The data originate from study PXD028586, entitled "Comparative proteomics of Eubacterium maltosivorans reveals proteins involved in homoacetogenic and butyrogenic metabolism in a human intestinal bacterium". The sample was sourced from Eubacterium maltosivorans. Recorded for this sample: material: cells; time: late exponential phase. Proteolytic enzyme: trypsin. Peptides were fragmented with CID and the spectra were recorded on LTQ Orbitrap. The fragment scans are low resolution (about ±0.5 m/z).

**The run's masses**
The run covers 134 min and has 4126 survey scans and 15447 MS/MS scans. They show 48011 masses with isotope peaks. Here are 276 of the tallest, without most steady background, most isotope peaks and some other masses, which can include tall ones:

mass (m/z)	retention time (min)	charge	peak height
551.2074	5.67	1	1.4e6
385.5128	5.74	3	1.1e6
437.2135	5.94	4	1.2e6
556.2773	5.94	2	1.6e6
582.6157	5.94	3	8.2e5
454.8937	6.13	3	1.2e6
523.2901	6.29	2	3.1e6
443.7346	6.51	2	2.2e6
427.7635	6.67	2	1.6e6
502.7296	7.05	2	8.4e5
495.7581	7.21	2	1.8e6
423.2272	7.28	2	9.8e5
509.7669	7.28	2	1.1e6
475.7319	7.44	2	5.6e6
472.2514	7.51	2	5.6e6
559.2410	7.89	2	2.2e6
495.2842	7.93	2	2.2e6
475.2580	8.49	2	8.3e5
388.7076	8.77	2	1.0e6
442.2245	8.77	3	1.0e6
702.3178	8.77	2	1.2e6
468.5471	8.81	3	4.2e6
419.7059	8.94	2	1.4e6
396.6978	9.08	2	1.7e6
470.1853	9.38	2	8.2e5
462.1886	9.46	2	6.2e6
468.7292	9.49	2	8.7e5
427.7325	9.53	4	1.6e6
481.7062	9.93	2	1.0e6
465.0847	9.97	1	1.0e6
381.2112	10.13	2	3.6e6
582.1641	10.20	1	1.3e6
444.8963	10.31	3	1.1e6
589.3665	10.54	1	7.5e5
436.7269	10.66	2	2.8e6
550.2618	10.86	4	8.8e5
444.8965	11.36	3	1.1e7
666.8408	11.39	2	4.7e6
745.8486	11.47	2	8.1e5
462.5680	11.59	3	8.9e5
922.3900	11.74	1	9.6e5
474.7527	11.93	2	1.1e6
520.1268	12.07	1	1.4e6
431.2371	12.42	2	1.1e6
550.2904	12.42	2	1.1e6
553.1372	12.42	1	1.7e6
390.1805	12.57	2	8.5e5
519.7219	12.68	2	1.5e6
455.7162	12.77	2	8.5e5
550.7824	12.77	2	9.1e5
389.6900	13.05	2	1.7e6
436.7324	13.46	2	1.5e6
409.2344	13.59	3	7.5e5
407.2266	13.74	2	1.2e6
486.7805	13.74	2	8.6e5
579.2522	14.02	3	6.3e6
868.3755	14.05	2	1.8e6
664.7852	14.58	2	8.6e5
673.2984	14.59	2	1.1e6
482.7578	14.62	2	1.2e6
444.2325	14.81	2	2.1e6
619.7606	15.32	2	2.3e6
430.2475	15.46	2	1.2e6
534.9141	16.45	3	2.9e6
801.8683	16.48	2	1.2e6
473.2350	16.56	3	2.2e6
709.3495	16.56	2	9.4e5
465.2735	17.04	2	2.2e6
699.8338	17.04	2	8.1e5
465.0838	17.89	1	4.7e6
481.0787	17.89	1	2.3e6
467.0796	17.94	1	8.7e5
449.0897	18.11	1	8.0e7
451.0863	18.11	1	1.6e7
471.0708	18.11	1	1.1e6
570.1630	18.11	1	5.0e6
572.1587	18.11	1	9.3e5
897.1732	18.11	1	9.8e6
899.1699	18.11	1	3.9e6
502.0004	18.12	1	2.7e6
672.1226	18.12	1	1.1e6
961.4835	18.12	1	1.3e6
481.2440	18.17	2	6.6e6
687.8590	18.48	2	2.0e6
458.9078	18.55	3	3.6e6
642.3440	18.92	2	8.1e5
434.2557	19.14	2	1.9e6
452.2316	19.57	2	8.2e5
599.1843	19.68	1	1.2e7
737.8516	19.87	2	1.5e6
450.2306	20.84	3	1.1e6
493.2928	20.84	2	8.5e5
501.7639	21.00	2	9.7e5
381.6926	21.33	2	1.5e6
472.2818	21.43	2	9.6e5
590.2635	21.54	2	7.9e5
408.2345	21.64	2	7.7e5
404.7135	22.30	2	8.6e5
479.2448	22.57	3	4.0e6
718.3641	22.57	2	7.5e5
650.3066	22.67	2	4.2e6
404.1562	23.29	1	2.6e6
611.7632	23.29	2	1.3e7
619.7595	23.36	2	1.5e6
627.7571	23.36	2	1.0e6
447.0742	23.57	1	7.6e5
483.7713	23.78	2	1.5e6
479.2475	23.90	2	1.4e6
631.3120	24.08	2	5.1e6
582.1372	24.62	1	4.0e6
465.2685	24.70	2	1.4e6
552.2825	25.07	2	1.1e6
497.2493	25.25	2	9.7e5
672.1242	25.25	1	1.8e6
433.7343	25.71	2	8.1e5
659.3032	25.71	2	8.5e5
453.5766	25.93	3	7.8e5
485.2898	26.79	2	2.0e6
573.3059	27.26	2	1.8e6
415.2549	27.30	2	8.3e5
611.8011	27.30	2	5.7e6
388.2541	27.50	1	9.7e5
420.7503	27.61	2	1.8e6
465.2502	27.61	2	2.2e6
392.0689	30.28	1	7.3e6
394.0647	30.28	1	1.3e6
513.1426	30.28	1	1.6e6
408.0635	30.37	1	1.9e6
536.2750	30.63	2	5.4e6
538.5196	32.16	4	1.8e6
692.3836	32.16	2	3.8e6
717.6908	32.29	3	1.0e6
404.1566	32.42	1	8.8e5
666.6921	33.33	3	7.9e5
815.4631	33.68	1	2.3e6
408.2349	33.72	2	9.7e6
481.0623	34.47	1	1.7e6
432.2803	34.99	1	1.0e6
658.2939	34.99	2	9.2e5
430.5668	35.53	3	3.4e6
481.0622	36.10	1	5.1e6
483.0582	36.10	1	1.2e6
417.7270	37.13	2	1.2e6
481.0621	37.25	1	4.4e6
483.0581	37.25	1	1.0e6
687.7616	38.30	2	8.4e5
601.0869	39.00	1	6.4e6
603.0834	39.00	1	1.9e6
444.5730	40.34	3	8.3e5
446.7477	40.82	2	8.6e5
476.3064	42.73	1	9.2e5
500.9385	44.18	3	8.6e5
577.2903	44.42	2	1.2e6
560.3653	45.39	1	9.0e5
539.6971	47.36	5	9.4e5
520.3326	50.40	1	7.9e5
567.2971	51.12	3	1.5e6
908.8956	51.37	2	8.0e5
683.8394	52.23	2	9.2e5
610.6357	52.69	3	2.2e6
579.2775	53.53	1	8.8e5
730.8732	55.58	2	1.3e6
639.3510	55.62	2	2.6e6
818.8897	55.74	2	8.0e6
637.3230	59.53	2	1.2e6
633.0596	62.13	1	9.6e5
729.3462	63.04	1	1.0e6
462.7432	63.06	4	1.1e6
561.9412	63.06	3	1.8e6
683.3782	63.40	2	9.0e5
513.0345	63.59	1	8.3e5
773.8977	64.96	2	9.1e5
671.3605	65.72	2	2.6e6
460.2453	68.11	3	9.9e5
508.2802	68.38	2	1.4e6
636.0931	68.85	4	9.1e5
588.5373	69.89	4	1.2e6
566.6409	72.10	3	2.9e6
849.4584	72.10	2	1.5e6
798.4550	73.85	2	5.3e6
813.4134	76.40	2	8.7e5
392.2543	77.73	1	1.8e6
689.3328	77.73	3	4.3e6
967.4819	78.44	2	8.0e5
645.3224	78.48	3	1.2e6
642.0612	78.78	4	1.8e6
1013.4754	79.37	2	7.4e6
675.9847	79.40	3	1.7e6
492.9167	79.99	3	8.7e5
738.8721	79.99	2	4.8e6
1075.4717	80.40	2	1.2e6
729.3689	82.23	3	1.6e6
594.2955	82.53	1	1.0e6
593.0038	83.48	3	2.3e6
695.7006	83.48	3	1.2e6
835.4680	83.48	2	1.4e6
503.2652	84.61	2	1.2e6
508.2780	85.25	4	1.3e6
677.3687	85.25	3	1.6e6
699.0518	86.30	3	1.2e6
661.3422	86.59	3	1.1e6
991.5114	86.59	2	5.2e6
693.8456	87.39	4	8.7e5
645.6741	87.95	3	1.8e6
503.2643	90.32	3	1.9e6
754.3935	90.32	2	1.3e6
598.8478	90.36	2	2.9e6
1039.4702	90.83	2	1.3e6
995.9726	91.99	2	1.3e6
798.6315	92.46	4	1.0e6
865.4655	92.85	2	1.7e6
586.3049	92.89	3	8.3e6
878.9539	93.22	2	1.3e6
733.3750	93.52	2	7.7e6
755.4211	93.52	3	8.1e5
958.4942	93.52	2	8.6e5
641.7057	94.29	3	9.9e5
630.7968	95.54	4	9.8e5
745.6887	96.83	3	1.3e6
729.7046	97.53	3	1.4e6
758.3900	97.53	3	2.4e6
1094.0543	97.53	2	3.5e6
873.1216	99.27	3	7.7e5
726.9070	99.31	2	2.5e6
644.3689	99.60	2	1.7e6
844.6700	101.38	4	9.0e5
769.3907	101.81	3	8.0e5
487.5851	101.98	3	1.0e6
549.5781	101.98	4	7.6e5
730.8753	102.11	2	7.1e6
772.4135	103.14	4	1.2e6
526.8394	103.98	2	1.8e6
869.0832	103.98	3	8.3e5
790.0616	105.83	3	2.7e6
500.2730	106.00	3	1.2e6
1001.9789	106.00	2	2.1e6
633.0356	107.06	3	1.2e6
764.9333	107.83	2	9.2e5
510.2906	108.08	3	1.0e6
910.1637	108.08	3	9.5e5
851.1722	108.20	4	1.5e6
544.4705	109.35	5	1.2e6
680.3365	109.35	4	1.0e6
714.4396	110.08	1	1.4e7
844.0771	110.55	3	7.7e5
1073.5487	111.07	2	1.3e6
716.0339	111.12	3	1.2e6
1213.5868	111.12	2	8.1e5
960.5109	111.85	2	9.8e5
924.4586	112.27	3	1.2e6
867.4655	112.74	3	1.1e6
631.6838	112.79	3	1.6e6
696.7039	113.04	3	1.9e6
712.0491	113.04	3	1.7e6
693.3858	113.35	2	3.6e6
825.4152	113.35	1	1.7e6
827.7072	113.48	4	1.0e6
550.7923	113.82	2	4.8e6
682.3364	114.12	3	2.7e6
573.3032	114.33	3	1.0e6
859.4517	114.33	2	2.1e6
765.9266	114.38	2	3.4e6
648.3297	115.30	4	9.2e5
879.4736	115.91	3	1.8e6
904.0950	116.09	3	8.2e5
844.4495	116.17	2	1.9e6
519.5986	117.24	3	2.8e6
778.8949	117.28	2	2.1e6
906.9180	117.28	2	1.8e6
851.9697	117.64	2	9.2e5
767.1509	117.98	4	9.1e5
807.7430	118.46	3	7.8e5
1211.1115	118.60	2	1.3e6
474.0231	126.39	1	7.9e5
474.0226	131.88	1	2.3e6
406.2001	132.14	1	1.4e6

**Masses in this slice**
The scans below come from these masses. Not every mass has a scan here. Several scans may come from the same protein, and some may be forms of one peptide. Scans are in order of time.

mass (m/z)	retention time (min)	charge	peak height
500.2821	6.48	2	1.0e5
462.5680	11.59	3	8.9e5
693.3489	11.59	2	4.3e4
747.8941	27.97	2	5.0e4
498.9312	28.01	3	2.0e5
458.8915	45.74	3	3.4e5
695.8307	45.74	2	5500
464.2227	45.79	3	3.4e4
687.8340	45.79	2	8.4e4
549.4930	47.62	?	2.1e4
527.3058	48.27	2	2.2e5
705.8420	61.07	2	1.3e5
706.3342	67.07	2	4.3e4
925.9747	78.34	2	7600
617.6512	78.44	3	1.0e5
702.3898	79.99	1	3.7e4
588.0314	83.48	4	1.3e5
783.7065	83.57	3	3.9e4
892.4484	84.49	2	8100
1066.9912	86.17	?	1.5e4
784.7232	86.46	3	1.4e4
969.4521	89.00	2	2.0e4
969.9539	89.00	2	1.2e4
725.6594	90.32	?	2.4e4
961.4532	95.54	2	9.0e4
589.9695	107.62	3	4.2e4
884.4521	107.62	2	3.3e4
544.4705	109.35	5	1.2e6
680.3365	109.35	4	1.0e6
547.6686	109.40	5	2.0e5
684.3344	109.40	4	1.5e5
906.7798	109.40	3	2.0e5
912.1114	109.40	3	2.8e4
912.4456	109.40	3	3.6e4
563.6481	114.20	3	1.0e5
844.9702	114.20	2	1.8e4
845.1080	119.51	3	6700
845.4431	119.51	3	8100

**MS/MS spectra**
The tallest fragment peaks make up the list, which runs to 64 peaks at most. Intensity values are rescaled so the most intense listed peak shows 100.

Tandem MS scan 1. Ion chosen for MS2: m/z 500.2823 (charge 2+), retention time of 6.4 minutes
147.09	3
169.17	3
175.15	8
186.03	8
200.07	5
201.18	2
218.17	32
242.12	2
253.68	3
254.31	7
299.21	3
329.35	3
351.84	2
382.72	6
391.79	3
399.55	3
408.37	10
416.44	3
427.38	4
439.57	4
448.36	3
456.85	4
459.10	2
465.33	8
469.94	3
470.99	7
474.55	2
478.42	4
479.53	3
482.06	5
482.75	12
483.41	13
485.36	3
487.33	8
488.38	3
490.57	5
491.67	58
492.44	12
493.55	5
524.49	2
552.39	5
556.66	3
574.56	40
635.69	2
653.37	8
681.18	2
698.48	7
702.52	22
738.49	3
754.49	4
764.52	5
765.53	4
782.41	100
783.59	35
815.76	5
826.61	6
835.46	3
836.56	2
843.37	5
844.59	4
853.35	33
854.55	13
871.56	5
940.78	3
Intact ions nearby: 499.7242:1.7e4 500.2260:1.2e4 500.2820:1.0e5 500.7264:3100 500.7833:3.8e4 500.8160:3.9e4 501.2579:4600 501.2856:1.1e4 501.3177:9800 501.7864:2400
Peak labels: 782.41 = b7 | 491.67 = prec-H2O 2+ | 783.59 = b7 iso1 | 853.35 = b8 | 218.17 = y2 | 653.37 = b6 | 254.31 = b2 | 552.39 = b5 | 843.37 = y8 | 835.46 = b8-H2O | 147.09 = y1
Leading candidate: RPQGLTEAK
Posterior probability: 0.99
Protein: 2-oxoglutarate oxidoreductase (CPZ25_019425, A0A4V1GMI4)

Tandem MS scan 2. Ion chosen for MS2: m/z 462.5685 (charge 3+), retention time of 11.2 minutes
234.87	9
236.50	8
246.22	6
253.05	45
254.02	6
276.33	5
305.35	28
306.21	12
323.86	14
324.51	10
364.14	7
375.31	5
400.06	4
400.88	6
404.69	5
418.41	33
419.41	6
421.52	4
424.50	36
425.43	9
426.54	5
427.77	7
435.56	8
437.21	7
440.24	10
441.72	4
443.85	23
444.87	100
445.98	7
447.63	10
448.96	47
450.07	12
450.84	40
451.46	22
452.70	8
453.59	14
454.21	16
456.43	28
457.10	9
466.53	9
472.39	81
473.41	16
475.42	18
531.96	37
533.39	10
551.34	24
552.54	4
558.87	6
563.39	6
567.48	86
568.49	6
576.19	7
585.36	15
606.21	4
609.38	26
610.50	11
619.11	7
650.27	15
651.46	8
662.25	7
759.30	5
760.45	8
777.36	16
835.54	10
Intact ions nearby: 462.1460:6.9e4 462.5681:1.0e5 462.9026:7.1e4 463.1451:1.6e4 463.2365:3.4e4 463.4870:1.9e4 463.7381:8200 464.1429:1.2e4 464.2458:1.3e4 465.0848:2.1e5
Peak labels: 567.48 = y10 2+ | 472.39 = y4 | 448.96 = b8-H2O 2+ | 253.05 = b2 | 531.96 = y9 2+ | 424.50 = y11 3+ | 418.41 = y7 2+ | 305.35 = y5 2+ | 609.38 = y5 | 551.34 = b5 | 475.42 = y8 2+ | 777.36 = b7 | 454.21 = y4-H2O | 473.41 = y4 iso1 | 610.50 = y5 iso1 | 835.54 = y7 | 437.21 = b4 | 375.31 = y3 | 552.54 = b5 iso1
Leading candidate: DHALNPEHPVTR
Posterior probability: 0.99
Protein: Pyruvate:ferredoxin oxidoreductase (nifJ, A0A4P9C5U9)

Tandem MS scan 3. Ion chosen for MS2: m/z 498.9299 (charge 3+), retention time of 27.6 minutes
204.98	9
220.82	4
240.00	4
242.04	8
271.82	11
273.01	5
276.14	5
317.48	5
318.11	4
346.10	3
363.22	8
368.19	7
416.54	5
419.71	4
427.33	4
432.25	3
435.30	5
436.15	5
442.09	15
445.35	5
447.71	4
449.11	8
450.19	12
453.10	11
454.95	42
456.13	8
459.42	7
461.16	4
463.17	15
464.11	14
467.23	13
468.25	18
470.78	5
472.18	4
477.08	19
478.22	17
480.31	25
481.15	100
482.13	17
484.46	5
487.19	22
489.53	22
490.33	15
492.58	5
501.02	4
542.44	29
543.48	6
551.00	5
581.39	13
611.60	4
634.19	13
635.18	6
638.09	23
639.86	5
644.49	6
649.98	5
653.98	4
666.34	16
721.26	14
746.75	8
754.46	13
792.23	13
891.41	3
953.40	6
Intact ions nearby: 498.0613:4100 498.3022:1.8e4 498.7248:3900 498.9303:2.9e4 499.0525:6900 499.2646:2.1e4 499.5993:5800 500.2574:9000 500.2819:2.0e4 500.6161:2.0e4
Peak labels: 542.44 = y5 | 480.31 = a5 | 638.09 = y12 2+ | 477.08 = b9 2+ | 468.25 = b9-H2O 2+ | 581.39 = y11 2+ | 271.82 = y5 2+ | 953.40 = b9 | 543.48 = y5 iso1 | 445.35 = y4
Leading candidate: YGLSSKDTTPGQIK
Posterior probability: 0.90
Protein: Pyruvate:ferredoxin oxidoreductase (nifJ, A0A4P9C5U9)

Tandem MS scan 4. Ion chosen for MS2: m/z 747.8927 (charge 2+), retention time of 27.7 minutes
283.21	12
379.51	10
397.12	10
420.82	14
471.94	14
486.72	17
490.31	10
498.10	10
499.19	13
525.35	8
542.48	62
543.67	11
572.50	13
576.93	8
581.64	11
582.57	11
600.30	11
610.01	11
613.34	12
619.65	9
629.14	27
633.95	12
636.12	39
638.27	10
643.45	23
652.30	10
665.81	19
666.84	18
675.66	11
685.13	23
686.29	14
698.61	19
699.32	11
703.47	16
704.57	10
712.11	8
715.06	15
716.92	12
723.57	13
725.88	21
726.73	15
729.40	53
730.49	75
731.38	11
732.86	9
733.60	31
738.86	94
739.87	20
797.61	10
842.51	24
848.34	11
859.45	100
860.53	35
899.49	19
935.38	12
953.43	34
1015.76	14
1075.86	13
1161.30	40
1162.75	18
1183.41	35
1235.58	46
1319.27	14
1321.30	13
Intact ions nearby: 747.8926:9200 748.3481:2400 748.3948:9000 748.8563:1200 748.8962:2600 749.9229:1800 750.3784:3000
Peak labels: 859.45 = y8 | 738.86 = prec-H2O 2+ | 542.48 = y5 | 1235.58 = b12 | 1161.30 = y11 | 636.12 = b6 | 860.53 = y8 iso1 | 953.43 = b9 | 842.51 = y8-NH3 | 643.45 = y6 | 935.38 = b9-H2O | 543.67 = y5 iso1 | 490.31 = b5-H2O | 525.35 = y5-NH3
Leading candidate: YGLSSKDTTPGQIK
Posterior probability: 0.99
Protein: Pyruvate:ferredoxin oxidoreductase (nifJ, A0A4P9C5U9)

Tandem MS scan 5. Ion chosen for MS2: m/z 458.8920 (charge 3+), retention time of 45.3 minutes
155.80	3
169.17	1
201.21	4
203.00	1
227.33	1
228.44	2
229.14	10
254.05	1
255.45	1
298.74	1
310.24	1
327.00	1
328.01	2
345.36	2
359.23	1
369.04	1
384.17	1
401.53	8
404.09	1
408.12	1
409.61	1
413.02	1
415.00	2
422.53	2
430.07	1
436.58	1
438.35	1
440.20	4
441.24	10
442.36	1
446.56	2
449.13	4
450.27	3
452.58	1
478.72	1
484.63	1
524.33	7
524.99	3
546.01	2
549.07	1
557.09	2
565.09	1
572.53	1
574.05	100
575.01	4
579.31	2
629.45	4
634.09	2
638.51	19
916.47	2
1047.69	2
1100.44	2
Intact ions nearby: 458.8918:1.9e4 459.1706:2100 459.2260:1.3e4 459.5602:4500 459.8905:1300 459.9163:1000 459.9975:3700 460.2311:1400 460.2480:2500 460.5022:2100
Peak labels: 574.05 = y9 2+ | 638.51 = y10 2+ or y5 | 441.24 = b4-H2O | 229.14 = b2 | 401.53 = y6 2+ | 524.33 = y8 2+ | 629.45 = y10-H2O 2+ | 201.21 = a2 | 916.47 = y7 | 442.36 = b4-H2O iso1
Leading candidate: VEVMDYEAYKK
Posterior probability: 0.99
Protein: Pyruvate:ferredoxin oxidoreductase (nifJ, A0A4P9C5U9)

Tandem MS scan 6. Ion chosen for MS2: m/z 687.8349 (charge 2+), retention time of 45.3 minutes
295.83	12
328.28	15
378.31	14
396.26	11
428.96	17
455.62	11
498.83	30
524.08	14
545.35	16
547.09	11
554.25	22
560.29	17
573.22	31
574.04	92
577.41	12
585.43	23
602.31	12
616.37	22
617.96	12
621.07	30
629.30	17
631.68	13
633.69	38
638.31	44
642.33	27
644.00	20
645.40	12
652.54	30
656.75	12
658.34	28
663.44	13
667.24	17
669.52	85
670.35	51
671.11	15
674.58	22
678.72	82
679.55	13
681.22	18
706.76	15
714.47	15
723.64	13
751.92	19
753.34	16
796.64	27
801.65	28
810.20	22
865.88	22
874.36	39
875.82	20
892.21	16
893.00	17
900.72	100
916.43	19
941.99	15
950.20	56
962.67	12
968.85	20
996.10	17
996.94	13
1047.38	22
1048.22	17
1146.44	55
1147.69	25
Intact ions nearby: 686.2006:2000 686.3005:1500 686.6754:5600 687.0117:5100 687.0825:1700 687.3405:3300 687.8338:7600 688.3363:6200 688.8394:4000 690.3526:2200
Peak labels: 574.04 = b5 or y9 2+ | 678.72 = prec-H2O 2+ | 1146.44 = y9 | 638.31 = y5 | 1047.38 = y8 | 916.43 = y7 | 1048.22 = y8 iso1 | 328.28 = b3
Leading candidate: VEVMDYEAYKK
Posterior probability: 0.99
Protein: Pyruvate:ferredoxin oxidoreductase (nifJ, A0A4P9C5U9)

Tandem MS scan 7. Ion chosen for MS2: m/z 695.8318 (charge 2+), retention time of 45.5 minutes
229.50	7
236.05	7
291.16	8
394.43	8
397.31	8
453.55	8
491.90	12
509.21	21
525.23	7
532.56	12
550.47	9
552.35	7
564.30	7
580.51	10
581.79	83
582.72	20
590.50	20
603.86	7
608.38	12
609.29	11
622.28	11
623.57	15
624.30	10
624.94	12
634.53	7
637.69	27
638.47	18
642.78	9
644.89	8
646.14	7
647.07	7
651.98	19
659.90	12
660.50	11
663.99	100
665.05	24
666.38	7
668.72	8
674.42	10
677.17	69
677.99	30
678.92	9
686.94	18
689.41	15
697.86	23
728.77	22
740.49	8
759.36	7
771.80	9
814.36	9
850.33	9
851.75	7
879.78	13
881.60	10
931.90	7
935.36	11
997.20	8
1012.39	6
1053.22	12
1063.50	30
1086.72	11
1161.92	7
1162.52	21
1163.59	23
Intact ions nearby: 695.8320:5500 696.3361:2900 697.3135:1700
Peak labels: 581.79 = y9 2+ | 1063.50 = y8 | 509.21 = y4 | 1162.52 = y9 | 686.94 = prec-H2O 2+ | 532.56 = y8 2+ | 935.36 = b8-H2O
Leading candidate: VEVM(ox)DYEAYKK
Posterior probability: 0.99
Protein: Pyruvate:ferredoxin oxidoreductase (nifJ, A0A4P9C5U9)

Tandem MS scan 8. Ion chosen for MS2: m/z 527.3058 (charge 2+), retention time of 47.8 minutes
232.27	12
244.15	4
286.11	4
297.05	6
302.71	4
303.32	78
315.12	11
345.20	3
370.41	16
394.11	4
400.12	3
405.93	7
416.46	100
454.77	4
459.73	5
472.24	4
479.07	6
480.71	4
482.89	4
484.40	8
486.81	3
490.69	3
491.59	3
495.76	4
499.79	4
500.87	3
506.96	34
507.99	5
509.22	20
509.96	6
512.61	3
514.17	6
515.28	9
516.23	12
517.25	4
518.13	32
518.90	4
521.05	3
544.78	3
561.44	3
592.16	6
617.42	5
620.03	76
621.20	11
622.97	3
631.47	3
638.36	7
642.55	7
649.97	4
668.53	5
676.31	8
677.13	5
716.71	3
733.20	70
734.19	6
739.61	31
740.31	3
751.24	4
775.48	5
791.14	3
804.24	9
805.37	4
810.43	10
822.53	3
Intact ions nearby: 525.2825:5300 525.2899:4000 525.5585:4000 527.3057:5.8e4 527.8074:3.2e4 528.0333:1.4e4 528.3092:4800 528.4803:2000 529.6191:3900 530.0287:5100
Peak labels: 416.46 = y4 | 303.32 = y3 | 518.13 = prec-H2O 2+ | 739.61 = y7 | 370.41 = y7 2+ | 232.27 = y2 | 315.12 = b3 | 810.43 = y8 | 638.36 = b6 | 642.55 = y6 | 244.15 = b2 | 822.53 = b8
Leading candidate: ENAPLIIAGR
Posterior probability: 0.99
Protein: Pyruvate:ferredoxin oxidoreductase (nifJ, A0A4P9C5U9)

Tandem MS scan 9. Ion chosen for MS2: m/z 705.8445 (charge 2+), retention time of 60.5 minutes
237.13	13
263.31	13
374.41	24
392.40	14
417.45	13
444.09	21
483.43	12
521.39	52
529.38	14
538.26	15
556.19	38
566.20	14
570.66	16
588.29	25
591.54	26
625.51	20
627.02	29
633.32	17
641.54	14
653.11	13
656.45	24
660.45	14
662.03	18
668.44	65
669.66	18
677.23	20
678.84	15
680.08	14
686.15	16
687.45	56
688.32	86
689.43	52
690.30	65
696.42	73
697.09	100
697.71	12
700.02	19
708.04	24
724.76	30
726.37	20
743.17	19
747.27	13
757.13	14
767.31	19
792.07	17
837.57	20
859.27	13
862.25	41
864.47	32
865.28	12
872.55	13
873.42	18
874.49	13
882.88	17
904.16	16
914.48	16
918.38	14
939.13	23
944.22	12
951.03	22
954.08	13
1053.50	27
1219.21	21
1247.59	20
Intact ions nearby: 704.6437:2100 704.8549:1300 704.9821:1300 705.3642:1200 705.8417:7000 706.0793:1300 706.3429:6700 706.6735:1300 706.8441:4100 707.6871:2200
Peak labels: 697.09 = prec-H2O 2+ | 668.44 = y5 | 521.39 = y4 | 627.02 = y11 2+ | 1053.50 = y9 | 591.54 = y10 2+ | 374.41 = y3 | 726.37 = b8-NH3 | 767.31 = y6 | 873.42 = b9-NH3 | 529.38 = b6 | 872.55 = b9-H2O | 874.49 = b9-NH3 iso1
Leading candidate: GTAQNGDVFFQAR
Posterior probability: 0.99
Protein: Pyruvate:ferredoxin oxidoreductase (nifJ, A0A4P9C5U9)

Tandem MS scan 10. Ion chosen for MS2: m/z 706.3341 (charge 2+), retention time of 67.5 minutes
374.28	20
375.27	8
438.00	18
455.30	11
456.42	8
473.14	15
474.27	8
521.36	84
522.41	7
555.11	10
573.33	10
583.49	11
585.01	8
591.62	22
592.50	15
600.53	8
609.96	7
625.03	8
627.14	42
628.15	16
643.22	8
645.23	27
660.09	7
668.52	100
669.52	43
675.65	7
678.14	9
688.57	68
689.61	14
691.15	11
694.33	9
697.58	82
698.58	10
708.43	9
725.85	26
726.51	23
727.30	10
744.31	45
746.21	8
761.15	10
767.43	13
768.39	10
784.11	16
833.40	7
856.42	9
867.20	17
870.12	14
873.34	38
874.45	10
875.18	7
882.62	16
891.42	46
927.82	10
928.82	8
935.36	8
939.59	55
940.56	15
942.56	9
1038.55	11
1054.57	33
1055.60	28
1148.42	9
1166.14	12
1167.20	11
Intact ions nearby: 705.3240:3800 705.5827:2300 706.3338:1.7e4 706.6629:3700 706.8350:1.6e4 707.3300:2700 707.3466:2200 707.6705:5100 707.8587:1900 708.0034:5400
Compared with scan 9, the neutral mass is about 0.98 Da heavier. Shared peaks include that scan's y3, y4, y5 and y6.
Peak labels: 668.52 = y5 | 521.36 = y4 | 697.58 = prec-H2O 2+ | 939.59 = y8 | 891.42 = b9 | 744.31 = b8 | 669.52 = y5 iso1 | 873.34 = b9-H2O | 1054.57 = y9 | 645.23 = b7 | 726.51 = b8-H2O | 374.28 = y3 | 882.62 = y7 | 473.14 = b5 | 940.56 = y8 iso1 | 767.43 = y6 | 1038.55 = b10 | 455.30 = b5-H2O | 678.14 = y12 2+ | 1148.42 = b11-H2O | 522.41 = y4 iso1
Leading candidate: GTAQN(deam)GDVFFQAR
Posterior probability: 0.98
Protein: Pyruvate:ferredoxin oxidoreductase (nifJ, A0A4P9C5U9)

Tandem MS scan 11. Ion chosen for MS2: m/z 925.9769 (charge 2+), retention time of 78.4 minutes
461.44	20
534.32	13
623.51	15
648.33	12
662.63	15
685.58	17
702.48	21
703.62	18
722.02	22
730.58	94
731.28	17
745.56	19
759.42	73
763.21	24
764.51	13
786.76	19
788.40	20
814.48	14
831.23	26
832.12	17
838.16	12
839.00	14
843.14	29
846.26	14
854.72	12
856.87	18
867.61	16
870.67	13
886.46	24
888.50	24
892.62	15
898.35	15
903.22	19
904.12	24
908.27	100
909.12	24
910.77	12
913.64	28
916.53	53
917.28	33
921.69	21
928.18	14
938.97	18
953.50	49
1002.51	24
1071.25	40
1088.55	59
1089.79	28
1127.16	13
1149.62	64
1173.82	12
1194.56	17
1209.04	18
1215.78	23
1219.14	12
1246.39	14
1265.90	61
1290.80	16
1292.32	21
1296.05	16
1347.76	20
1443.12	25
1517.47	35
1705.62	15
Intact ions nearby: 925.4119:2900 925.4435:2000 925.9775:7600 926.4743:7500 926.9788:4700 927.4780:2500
Peak labels: 730.58 = y15 2+ | 759.42 = y16 2+ | 1088.55 = y11 | 916.53 = prec-H2O 2+ | 1517.47 = y16 | 831.23 = y8 | 763.21 = b7 | 1347.76 = y14 | 903.22 = b9-H2O | 832.12 = y8 iso1 | 648.33 = b6
Leading candidate: FWGLGSDGTVGANKNSIK
Posterior probability: 0.99
Protein: Pyruvate:ferredoxin oxidoreductase (nifJ, A0A4P9C5U9)

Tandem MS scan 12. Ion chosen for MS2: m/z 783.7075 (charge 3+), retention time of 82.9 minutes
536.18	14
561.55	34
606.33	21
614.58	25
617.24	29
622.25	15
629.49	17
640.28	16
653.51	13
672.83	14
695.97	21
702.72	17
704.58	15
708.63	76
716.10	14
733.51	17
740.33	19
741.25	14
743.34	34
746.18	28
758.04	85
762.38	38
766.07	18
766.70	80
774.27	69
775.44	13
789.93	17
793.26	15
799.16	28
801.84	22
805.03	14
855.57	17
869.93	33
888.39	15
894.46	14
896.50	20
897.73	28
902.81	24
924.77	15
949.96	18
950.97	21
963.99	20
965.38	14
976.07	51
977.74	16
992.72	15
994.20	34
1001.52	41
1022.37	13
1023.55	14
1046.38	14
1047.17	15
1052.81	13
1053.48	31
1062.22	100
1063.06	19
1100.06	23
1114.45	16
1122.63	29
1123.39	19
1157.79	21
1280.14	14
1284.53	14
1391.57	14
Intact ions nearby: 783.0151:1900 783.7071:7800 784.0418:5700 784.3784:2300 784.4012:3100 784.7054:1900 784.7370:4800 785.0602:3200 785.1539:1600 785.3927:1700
Peak labels: 1062.22 = y18 2+ | 708.63 = y18 3+ | 976.07 = y16 2+ | 994.20 = b17 2+ | 1122.63 = y9 | 614.58 = b11 2+ | 855.57 = b15 2+ | 640.28 = y5 | 536.18 = b5 | 1284.53 = b12
Leading candidate: IIGDHTDLYAQGYFDYDSKK
Posterior probability: 0.90
Protein: Pyruvate:ferredoxin oxidoreductase (nifJ, A0A4P9C5U9)

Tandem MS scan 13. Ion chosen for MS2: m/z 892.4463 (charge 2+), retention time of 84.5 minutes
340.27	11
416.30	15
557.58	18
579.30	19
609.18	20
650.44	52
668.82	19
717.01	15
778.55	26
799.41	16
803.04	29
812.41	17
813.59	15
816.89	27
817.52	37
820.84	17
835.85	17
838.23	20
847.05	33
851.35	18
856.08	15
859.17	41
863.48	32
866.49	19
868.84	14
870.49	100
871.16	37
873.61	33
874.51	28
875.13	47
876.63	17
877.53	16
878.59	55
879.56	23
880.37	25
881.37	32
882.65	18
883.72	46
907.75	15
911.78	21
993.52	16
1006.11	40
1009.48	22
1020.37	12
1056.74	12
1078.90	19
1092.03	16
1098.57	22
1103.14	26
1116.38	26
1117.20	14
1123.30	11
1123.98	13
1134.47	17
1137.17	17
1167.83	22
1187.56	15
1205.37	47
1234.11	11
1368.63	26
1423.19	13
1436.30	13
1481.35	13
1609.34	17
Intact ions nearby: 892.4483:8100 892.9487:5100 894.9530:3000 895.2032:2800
Peak labels: 650.44 = y5 | 1205.37 = b12 | 883.72 = prec-H2O 2+ | 1368.63 = b13 | 778.55 = y7 | 1116.38 = b11-H2O | 579.30 = y4 | 1134.47 = b11 | 799.41 = y14 2+ | 1187.56 = b12-H2O | 416.30 = y3 | 1117.20 = b11-H2O iso1 | 1020.37 = y9
Leading candidate: VSEM(ox)LSTLEGAAYIQR
Posterior probability: 0.99
Protein: 2-oxoglutarate oxidoreductase (CPZ25_019425, A0A4V1GMI4)

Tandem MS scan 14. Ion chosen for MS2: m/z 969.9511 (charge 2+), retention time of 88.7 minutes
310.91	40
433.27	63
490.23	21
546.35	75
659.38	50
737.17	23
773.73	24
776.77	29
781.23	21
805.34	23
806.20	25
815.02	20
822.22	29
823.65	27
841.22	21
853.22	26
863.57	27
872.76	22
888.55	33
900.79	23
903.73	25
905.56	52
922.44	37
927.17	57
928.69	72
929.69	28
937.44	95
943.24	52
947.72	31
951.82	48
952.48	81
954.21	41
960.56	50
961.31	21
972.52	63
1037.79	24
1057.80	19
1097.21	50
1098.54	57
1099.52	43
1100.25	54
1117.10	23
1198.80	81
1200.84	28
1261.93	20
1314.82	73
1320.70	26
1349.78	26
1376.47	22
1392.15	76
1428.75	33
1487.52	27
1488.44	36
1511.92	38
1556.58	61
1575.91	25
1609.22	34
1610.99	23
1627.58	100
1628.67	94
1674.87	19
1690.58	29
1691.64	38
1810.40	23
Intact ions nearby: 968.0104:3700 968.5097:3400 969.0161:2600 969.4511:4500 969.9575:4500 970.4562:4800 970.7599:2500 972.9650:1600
Peak labels: 546.35 = y5 | 1314.82 = y11 | 433.27 = y4 | 1098.54 = y9 | 960.56 = prec-H2O 2+ | 659.38 = y6 | 1099.52 = y9 iso1 | 310.91 = b2 | 1691.64 = b14 | 888.55 = y15 2+ | 1428.75 = y12 | 822.22 = y7 | 805.34 = y7-NH3 | 1376.47 = b11-NH3 | 841.22 = b7 | 815.02 = y14 2+
Leading candidate: YM(ox)AENDTQ(deam)FYIINATK
Posterior probability: 0.70
Other candidates: YM(ox)AEN(deam)DTQFYIINATK - 0.20
Protein: Pyruvate:ferredoxin oxidoreductase (nifJ, A0A4P9C5U9)

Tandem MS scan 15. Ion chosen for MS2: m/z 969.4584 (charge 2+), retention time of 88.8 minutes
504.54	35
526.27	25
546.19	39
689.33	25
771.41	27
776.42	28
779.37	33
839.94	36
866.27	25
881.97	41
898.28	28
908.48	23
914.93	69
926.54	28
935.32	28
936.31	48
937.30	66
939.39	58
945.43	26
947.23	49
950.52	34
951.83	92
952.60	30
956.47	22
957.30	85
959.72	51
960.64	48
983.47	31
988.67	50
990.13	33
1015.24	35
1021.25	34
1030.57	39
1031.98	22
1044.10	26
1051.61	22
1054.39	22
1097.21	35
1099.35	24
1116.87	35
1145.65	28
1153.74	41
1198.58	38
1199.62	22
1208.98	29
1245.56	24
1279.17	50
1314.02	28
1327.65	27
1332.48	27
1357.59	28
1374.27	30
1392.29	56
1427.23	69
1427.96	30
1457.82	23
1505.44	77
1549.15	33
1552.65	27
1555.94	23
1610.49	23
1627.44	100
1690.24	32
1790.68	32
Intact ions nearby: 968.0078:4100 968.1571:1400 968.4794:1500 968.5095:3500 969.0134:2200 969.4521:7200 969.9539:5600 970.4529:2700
Peak labels: 1627.44 = y14 | 1505.44 = b12 | 1427.23 = y12 | 1392.29 = b11 | 1279.17 = b10 | 546.19 = y5 | 1198.58 = y10 | 1097.21 = y9 | 1374.27 = b11-H2O | 1610.49 = y14-NH3 | 1199.62 = y10 iso1
Leading candidate: YM(ox)AENDTQFYIINATK
Posterior probability: 0.98
Protein: Pyruvate:ferredoxin oxidoreductase (nifJ, A0A4P9C5U9)

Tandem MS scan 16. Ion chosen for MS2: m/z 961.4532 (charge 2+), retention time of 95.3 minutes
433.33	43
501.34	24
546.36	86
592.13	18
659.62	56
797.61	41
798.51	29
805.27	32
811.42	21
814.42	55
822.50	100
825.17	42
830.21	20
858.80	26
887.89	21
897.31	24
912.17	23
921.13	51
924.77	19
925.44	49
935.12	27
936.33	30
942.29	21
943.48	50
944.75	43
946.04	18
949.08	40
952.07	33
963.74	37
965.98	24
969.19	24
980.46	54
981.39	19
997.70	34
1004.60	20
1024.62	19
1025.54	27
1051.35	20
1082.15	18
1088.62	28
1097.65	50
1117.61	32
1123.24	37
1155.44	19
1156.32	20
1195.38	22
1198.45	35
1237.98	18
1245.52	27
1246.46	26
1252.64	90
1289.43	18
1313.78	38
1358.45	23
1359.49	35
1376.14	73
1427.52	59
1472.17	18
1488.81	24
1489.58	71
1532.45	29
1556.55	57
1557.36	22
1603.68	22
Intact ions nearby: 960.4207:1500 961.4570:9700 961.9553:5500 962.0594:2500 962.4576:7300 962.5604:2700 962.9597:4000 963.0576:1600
Compared with scan 15, this peptide measures about 16.01 Da lighter. Shared peaks include scan 15's y5, y9, y10 and y12. Moved by the same mass: scan 15's b12 to 1489.58.
Peak labels: 822.50 = y7 | 546.36 = y5 | 1489.58 = b12 | 1427.52 = y12 | 1556.55 = y13 | 659.62 = y6 | 814.42 = y14 2+ | 1097.65 = y9 | 433.33 = y4 | 825.17 = b7 | 1313.78 = y11 | 1198.45 = y10 | 952.07 = prec-H2O 2+ | 1245.52 = b10-H2O | 1358.45 = b11-H2O | 1603.68 = b13 | 1557.36 = y13 iso1 | 592.13 = b5-NH3
Leading candidate: YMAENDTQFYIINATK
Posterior probability: 0.99
Protein: Pyruvate:ferredoxin oxidoreductase (nifJ, A0A4P9C5U9)

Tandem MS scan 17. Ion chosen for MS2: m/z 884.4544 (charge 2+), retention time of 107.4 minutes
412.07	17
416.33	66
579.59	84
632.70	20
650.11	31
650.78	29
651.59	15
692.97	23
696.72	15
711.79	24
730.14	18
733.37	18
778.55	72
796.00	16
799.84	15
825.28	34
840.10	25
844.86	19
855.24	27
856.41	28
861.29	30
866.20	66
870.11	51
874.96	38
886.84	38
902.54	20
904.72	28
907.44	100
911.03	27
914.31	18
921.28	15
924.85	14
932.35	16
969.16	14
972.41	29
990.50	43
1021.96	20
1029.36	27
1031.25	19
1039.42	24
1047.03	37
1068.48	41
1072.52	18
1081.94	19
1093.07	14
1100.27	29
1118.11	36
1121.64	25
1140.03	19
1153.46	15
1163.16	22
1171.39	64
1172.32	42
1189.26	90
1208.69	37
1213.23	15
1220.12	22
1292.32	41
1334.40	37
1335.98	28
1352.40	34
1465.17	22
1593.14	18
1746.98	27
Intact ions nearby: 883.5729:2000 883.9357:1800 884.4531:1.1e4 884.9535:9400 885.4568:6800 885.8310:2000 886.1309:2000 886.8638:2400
Compared with scan 13, the neutral mass is about 15.98 Da lighter. Shared peaks include that scan's y3, y4, y5 and y7. Shifted by that mass: that scan's b13 to 1352.40.
Peak labels: 907.44 = y8 | 579.59 = y4 | 778.55 = y7 | 416.33 = y3 | 990.50 = b9 | 874.96 = prec-H2O 2+ | 1208.69 = y11 | 1352.40 = b13 | 650.11 = y5 | 861.29 = b8 | 972.41 = b9-H2O | 1029.36 = b10-H2O | 1121.64 = y10 | 730.14 = b7-H2O
Leading candidate: VSEMLSTLEGAAYIQR
Posterior probability: 0.99
Protein: 2-oxoglutarate oxidoreductase (CPZ25_019425, A0A4V1GMI4)

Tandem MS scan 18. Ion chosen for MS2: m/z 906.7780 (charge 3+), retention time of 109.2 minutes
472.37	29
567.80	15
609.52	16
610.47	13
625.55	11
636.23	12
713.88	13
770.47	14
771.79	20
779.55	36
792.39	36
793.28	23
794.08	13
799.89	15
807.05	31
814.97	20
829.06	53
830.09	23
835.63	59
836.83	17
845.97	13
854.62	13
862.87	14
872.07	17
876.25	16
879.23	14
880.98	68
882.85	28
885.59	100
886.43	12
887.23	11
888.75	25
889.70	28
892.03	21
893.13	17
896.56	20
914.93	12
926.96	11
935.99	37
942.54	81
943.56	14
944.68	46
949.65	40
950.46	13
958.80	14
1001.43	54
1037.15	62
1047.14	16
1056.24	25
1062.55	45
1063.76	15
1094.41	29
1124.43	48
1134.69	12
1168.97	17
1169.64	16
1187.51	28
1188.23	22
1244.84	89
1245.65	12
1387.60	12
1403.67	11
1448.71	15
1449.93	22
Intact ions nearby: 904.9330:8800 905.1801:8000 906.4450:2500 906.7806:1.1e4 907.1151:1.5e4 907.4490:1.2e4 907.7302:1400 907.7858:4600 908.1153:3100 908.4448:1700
Compared with scan 2, this peptide measures about 1332.63 Da heavier. The peaks in common include that scan's y4, y5 and y7.
Peak labels: 885.59 = b15 2+ | 1244.84 = y21 2+ | 942.54 = b16 2+ | 835.63 = y7 | 1001.43 = y17 2+ | 829.06 = b14 2+ | 1124.43 = b19 2+ | 944.68 = y16 2+ | 1062.55 = y9 | 949.65 = y8 | 1094.41 = y19 2+ | 472.37 = y4 | 1187.51 = y20 2+ | 771.79 = y13 2+ | 836.83 = y7 iso1 | 609.52 = y5 | 1448.71 = b12 | 950.46 = y8 iso1 | 636.23 = y11 2+
Leading candidate: MVDWDAIQAFRDHALNPEHPVTR
Posterior probability: 0.99
Protein: Pyruvate:ferredoxin oxidoreductase (nifJ, A0A4P9C5U9)

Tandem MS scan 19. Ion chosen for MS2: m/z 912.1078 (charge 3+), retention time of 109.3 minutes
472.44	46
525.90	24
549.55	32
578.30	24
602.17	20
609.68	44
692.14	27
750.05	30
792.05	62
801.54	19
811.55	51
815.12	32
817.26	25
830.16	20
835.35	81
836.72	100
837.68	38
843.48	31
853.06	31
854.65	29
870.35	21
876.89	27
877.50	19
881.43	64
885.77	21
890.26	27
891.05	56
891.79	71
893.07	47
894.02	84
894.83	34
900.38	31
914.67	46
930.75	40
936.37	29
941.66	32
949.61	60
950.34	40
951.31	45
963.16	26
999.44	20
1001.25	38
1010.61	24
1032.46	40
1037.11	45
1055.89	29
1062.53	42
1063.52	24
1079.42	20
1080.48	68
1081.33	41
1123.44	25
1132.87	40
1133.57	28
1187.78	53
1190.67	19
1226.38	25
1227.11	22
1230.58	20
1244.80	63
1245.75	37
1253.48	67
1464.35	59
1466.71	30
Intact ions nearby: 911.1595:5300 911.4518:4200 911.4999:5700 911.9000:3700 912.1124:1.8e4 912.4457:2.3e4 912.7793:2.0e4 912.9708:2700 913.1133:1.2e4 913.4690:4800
Against scan 18, this peptide measures about 15.99 Da heavier. Shared peaks include scan 18's y4, y7, y8, y9, y17 2+ and y21 2+. Moved by the same mass, divided by the ion's charge: that scan's b16 2+ to 950.34.
Peak labels: 835.35 = y7 | 1244.80 = y21 2+ | 792.05 = y20 3+ | 949.61 = y8 | 472.44 = y4 | 1062.53 = y9 | 950.34 = b16 2+ | 1001.25 = y17 2+ | 1133.57 = y10 | 1230.58 = b21 2+ | 999.44 = b17 2+ | 830.16 = y21 3+ | 801.54 = b13 2+
Leading candidate: M(ox)VDWDAIQAFRDHALNPEHPVTR
Posterior probability: 0.98
Protein: Pyruvate:ferredoxin oxidoreductase (nifJ, A0A4P9C5U9)

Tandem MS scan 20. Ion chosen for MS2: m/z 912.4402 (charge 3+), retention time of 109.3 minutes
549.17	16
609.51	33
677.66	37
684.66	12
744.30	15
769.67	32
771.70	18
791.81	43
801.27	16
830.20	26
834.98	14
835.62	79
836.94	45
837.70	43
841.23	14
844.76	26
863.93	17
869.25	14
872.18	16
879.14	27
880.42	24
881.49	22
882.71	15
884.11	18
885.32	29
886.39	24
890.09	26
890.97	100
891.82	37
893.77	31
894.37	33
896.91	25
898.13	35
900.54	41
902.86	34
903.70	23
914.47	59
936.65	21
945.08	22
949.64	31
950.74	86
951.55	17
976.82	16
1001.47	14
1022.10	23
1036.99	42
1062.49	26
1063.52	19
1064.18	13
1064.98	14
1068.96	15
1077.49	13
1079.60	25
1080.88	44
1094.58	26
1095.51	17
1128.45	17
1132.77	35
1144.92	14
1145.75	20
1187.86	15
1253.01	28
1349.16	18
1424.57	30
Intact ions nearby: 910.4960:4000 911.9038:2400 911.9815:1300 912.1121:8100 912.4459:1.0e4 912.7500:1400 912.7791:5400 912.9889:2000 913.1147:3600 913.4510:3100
Relative to scan 18, the neutral mass is about 16.99 Da heavier. Shared peaks include that scan's y5, y7, y8, y13 2+, y16 2+, y19 2+ and y20 2+. Shifted by that mass, divided by the ion's charge: scan 18's b15 2+ to 894.37, b19 2+ to 1132.77.
Peak labels: 835.62 = y7 | 1036.99 = y18 2+ | 1132.77 = b19 2+ | 609.51 = y5 | 894.37 = b15 2+ | 949.64 = y8 | 1094.58 = y19 2+ | 945.08 = y16 2+ | 771.70 = y13 2+ | 1187.86 = y20 2+ | 1064.18 = b18 2+
Leading candidate: M(ox)VDWDAIQ(deam)AFRDHALNPEHPVTR
Posterior probability: 0.90
Protein: Pyruvate:ferredoxin oxidoreductase (nifJ, A0A4P9C5U9)

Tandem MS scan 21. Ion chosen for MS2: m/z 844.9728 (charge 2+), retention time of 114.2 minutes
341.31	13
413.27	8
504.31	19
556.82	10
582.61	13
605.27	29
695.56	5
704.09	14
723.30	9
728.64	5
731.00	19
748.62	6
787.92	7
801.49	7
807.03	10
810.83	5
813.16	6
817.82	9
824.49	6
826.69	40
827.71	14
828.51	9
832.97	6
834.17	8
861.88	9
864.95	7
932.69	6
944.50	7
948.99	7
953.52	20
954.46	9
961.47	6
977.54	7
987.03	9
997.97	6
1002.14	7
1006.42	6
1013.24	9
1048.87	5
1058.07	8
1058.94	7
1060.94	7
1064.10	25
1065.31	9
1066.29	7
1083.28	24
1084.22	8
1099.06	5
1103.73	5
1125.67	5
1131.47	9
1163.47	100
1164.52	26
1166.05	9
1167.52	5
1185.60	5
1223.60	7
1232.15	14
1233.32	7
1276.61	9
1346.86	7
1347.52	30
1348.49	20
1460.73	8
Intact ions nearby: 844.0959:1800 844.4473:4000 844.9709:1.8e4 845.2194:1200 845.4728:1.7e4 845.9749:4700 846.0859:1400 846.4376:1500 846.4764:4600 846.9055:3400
Peak labels: 1163.47 = y10 | 605.27 = b6-H2O | 1164.52 = y10 iso1 | 953.52 = y8 | 582.61 = y10 2+ | 954.46 = y8 iso1 | 723.30 = y6 | 1276.61 = y11 | 413.27 = b4 | 695.56 = y12 2+
Leading candidate: LADIIPIDDAVKFMK
Posterior probability: 0.90
Protein: Pyruvate:ferredoxin oxidoreductase (nifJ, A0A4P9C5U9)

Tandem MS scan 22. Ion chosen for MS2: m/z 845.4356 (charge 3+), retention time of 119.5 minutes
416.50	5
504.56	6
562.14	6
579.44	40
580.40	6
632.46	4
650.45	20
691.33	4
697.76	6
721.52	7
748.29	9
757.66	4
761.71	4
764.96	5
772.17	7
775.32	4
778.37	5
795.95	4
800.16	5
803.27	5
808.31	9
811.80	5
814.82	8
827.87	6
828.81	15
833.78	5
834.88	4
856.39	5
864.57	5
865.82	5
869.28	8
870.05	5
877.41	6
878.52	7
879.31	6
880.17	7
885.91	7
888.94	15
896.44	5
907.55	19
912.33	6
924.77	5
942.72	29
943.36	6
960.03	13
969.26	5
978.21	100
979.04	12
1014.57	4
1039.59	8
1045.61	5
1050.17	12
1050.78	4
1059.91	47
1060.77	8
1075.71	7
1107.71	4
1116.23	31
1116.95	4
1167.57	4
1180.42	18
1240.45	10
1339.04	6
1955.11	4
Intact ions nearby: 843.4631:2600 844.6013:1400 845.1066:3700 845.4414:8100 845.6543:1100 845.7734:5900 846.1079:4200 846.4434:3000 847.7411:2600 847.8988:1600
Relative to scan 17, this peptide measures about 766.39 Da heavier. Recurring here: that scan's y3, y4, y5, y7 and y8.
Peak labels: 978.21 = b19 2+ | 1059.91 = b20 2+ | 579.44 = y4 | 1116.23 = y20-H2O 2+ or b21 2+ | 942.72 = b18 2+ | 650.45 = y5 | 907.55 = y8 | 1180.42 = b22 2+ | 814.82 = b15 2+ | 721.52 = y6 | 580.40 = y4 iso1 | 416.50 = y3 | 778.37 = y7 | 1107.71 = b21-H2O 2+ | 632.46 = y5-H2O
Leading candidate: IDGN(deam)PIRVSEMLSTLEGAAYIQR
Posterior probability: 0.55
Other candidates: IDGNPIRVSEMLSTLEGAAYIQR with an M+1 precursor - 0.25
Protein: 2-oxoglutarate oxidoreductase (CPZ25_019425, A0A4V1GMI4), if the peptide is right

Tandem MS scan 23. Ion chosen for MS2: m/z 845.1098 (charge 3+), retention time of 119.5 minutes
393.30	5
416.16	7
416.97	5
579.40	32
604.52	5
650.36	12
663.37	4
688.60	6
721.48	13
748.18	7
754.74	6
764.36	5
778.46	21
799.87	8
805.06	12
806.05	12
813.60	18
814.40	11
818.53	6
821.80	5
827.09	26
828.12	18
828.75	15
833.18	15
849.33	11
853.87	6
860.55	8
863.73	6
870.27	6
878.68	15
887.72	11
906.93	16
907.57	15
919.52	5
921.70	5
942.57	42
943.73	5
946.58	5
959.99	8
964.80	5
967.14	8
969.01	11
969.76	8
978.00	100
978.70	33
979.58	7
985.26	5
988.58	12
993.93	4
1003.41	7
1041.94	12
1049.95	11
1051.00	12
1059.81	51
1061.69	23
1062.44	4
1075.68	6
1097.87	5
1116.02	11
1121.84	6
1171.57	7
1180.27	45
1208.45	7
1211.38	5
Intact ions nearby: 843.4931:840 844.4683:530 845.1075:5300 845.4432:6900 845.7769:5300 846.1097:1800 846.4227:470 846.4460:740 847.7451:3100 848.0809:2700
Relative to scan 17, the neutral mass is about 765.41 Da heavier. The peaks in common include scan 17's y4, y5, y7 and y8.
Peak labels: 978.00 = b19 2+ | 1059.81 = b20 2+ | 1180.27 = b22 2+ | 942.57 = b18 2+ | 579.40 = y4 | 778.46 = y7 | 906.93 = b17 2+ | 907.57 = y8 | 878.68 = b16 2+ | 721.48 = y6 | 650.36 = y5 | 805.06 = b15-H2O 2+ | 663.37 = b12 2+
Leading candidate: IDGNPIRVSEMLSTLEGAAYIQR
Posterior probability: 0.90
Protein: 2-oxoglutarate oxidoreductase (CPZ25_019425, A0A4V1GMI4)

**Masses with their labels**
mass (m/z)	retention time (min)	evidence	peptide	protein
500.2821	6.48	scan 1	RPQGLTEAK	2-oxoglutarate oxidoreductase (A0A4V1GMI4)
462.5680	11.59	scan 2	DHALNPEHPVTR	nifJ
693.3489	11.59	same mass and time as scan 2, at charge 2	DHALNPEHPVTR	nifJ
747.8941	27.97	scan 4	YGLSSKDTTPGQIK	nifJ
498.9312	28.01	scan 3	YGLSSKDTTPGQIK	nifJ
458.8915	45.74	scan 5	VEVMDYEAYKK	nifJ
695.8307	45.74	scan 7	VEVM(ox)DYEAYKK	nifJ
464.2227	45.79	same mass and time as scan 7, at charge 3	VEVM(ox)DYEAYKK	nifJ
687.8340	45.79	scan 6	VEVMDYEAYKK	nifJ
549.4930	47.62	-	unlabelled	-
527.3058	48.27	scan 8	ENAPLIIAGR	nifJ
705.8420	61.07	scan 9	GTAQNGDVFFQAR	nifJ
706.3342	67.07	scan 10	GTAQN(deam)GDVFFQAR	nifJ
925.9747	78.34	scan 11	FWGLGSDGTVGANKNSIK	nifJ
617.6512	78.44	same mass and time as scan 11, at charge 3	FWGLGSDGTVGANKNSIK	nifJ
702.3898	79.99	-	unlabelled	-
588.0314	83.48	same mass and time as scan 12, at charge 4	IIGDHTDLYAQGYFDYDSKK	nifJ
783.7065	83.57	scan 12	IIGDHTDLYAQGYFDYDSKK	nifJ
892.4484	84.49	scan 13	VSEM(ox)LSTLEGAAYIQR	2-oxoglutarate oxidoreductase (A0A4V1GMI4)
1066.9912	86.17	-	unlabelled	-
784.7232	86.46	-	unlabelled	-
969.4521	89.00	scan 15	YM(ox)AENDTQFYIINATK	nifJ
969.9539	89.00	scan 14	YM(ox)AENDTQ(deam)FYIINATK (uncertain)	nifJ
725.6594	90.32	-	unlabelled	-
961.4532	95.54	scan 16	YMAENDTQFYIINATK	nifJ
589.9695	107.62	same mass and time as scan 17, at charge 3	VSEMLSTLEGAAYIQR	2-oxoglutarate oxidoreductase (A0A4V1GMI4)
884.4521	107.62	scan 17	VSEMLSTLEGAAYIQR	2-oxoglutarate oxidoreductase (A0A4V1GMI4)
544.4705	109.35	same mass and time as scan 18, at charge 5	MVDWDAIQAFRDHALNPEHPVTR	nifJ
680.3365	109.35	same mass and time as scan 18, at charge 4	MVDWDAIQAFRDHALNPEHPVTR	nifJ
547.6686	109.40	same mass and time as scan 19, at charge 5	M(ox)VDWDAIQAFRDHALNPEHPVTR	nifJ
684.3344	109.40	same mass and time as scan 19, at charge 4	M(ox)VDWDAIQAFRDHALNPEHPVTR	nifJ
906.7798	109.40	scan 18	MVDWDAIQAFRDHALNPEHPVTR	nifJ
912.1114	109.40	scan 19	M(ox)VDWDAIQAFRDHALNPEHPVTR	nifJ
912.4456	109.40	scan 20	M(ox)VDWDAIQ(deam)AFRDHALNPEHPVTR	nifJ
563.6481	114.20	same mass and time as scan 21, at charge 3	LADIIPIDDAVKFMK	nifJ
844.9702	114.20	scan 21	LADIIPIDDAVKFMK	nifJ
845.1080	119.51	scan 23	IDGNPIRVSEMLSTLEGAAYIQR	2-oxoglutarate oxidoreductase (A0A4V1GMI4)
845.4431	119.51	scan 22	IDGN(deam)PIRVSEMLSTLEGAAYIQR (uncertain)	2-oxoglutarate oxidoreductase (A0A4V1GMI4), if the peptide is right

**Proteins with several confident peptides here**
- Scans 1, 13, 17 and 23: 3 peptides of 2-oxoglutarate oxidoreductase (CPZ25_019425, A0A4V1GMI4). These scans cover residues 7-15 and 153-175 of its 250 residues. Scan 22 may belong here too.
- Scans 2, 3, 4, 5, 6, 7, 8, 9, 10, 11, 12, 14, 15, 16, 18, 19, 20 and 21: 10 peptides of Pyruvate:ferredoxin oxidoreductase (nifJ, A0A4P9C5U9). These scans cover residues 183-229, 352-375, 421-458, 531-546 and 568-582 of its 1178 residues.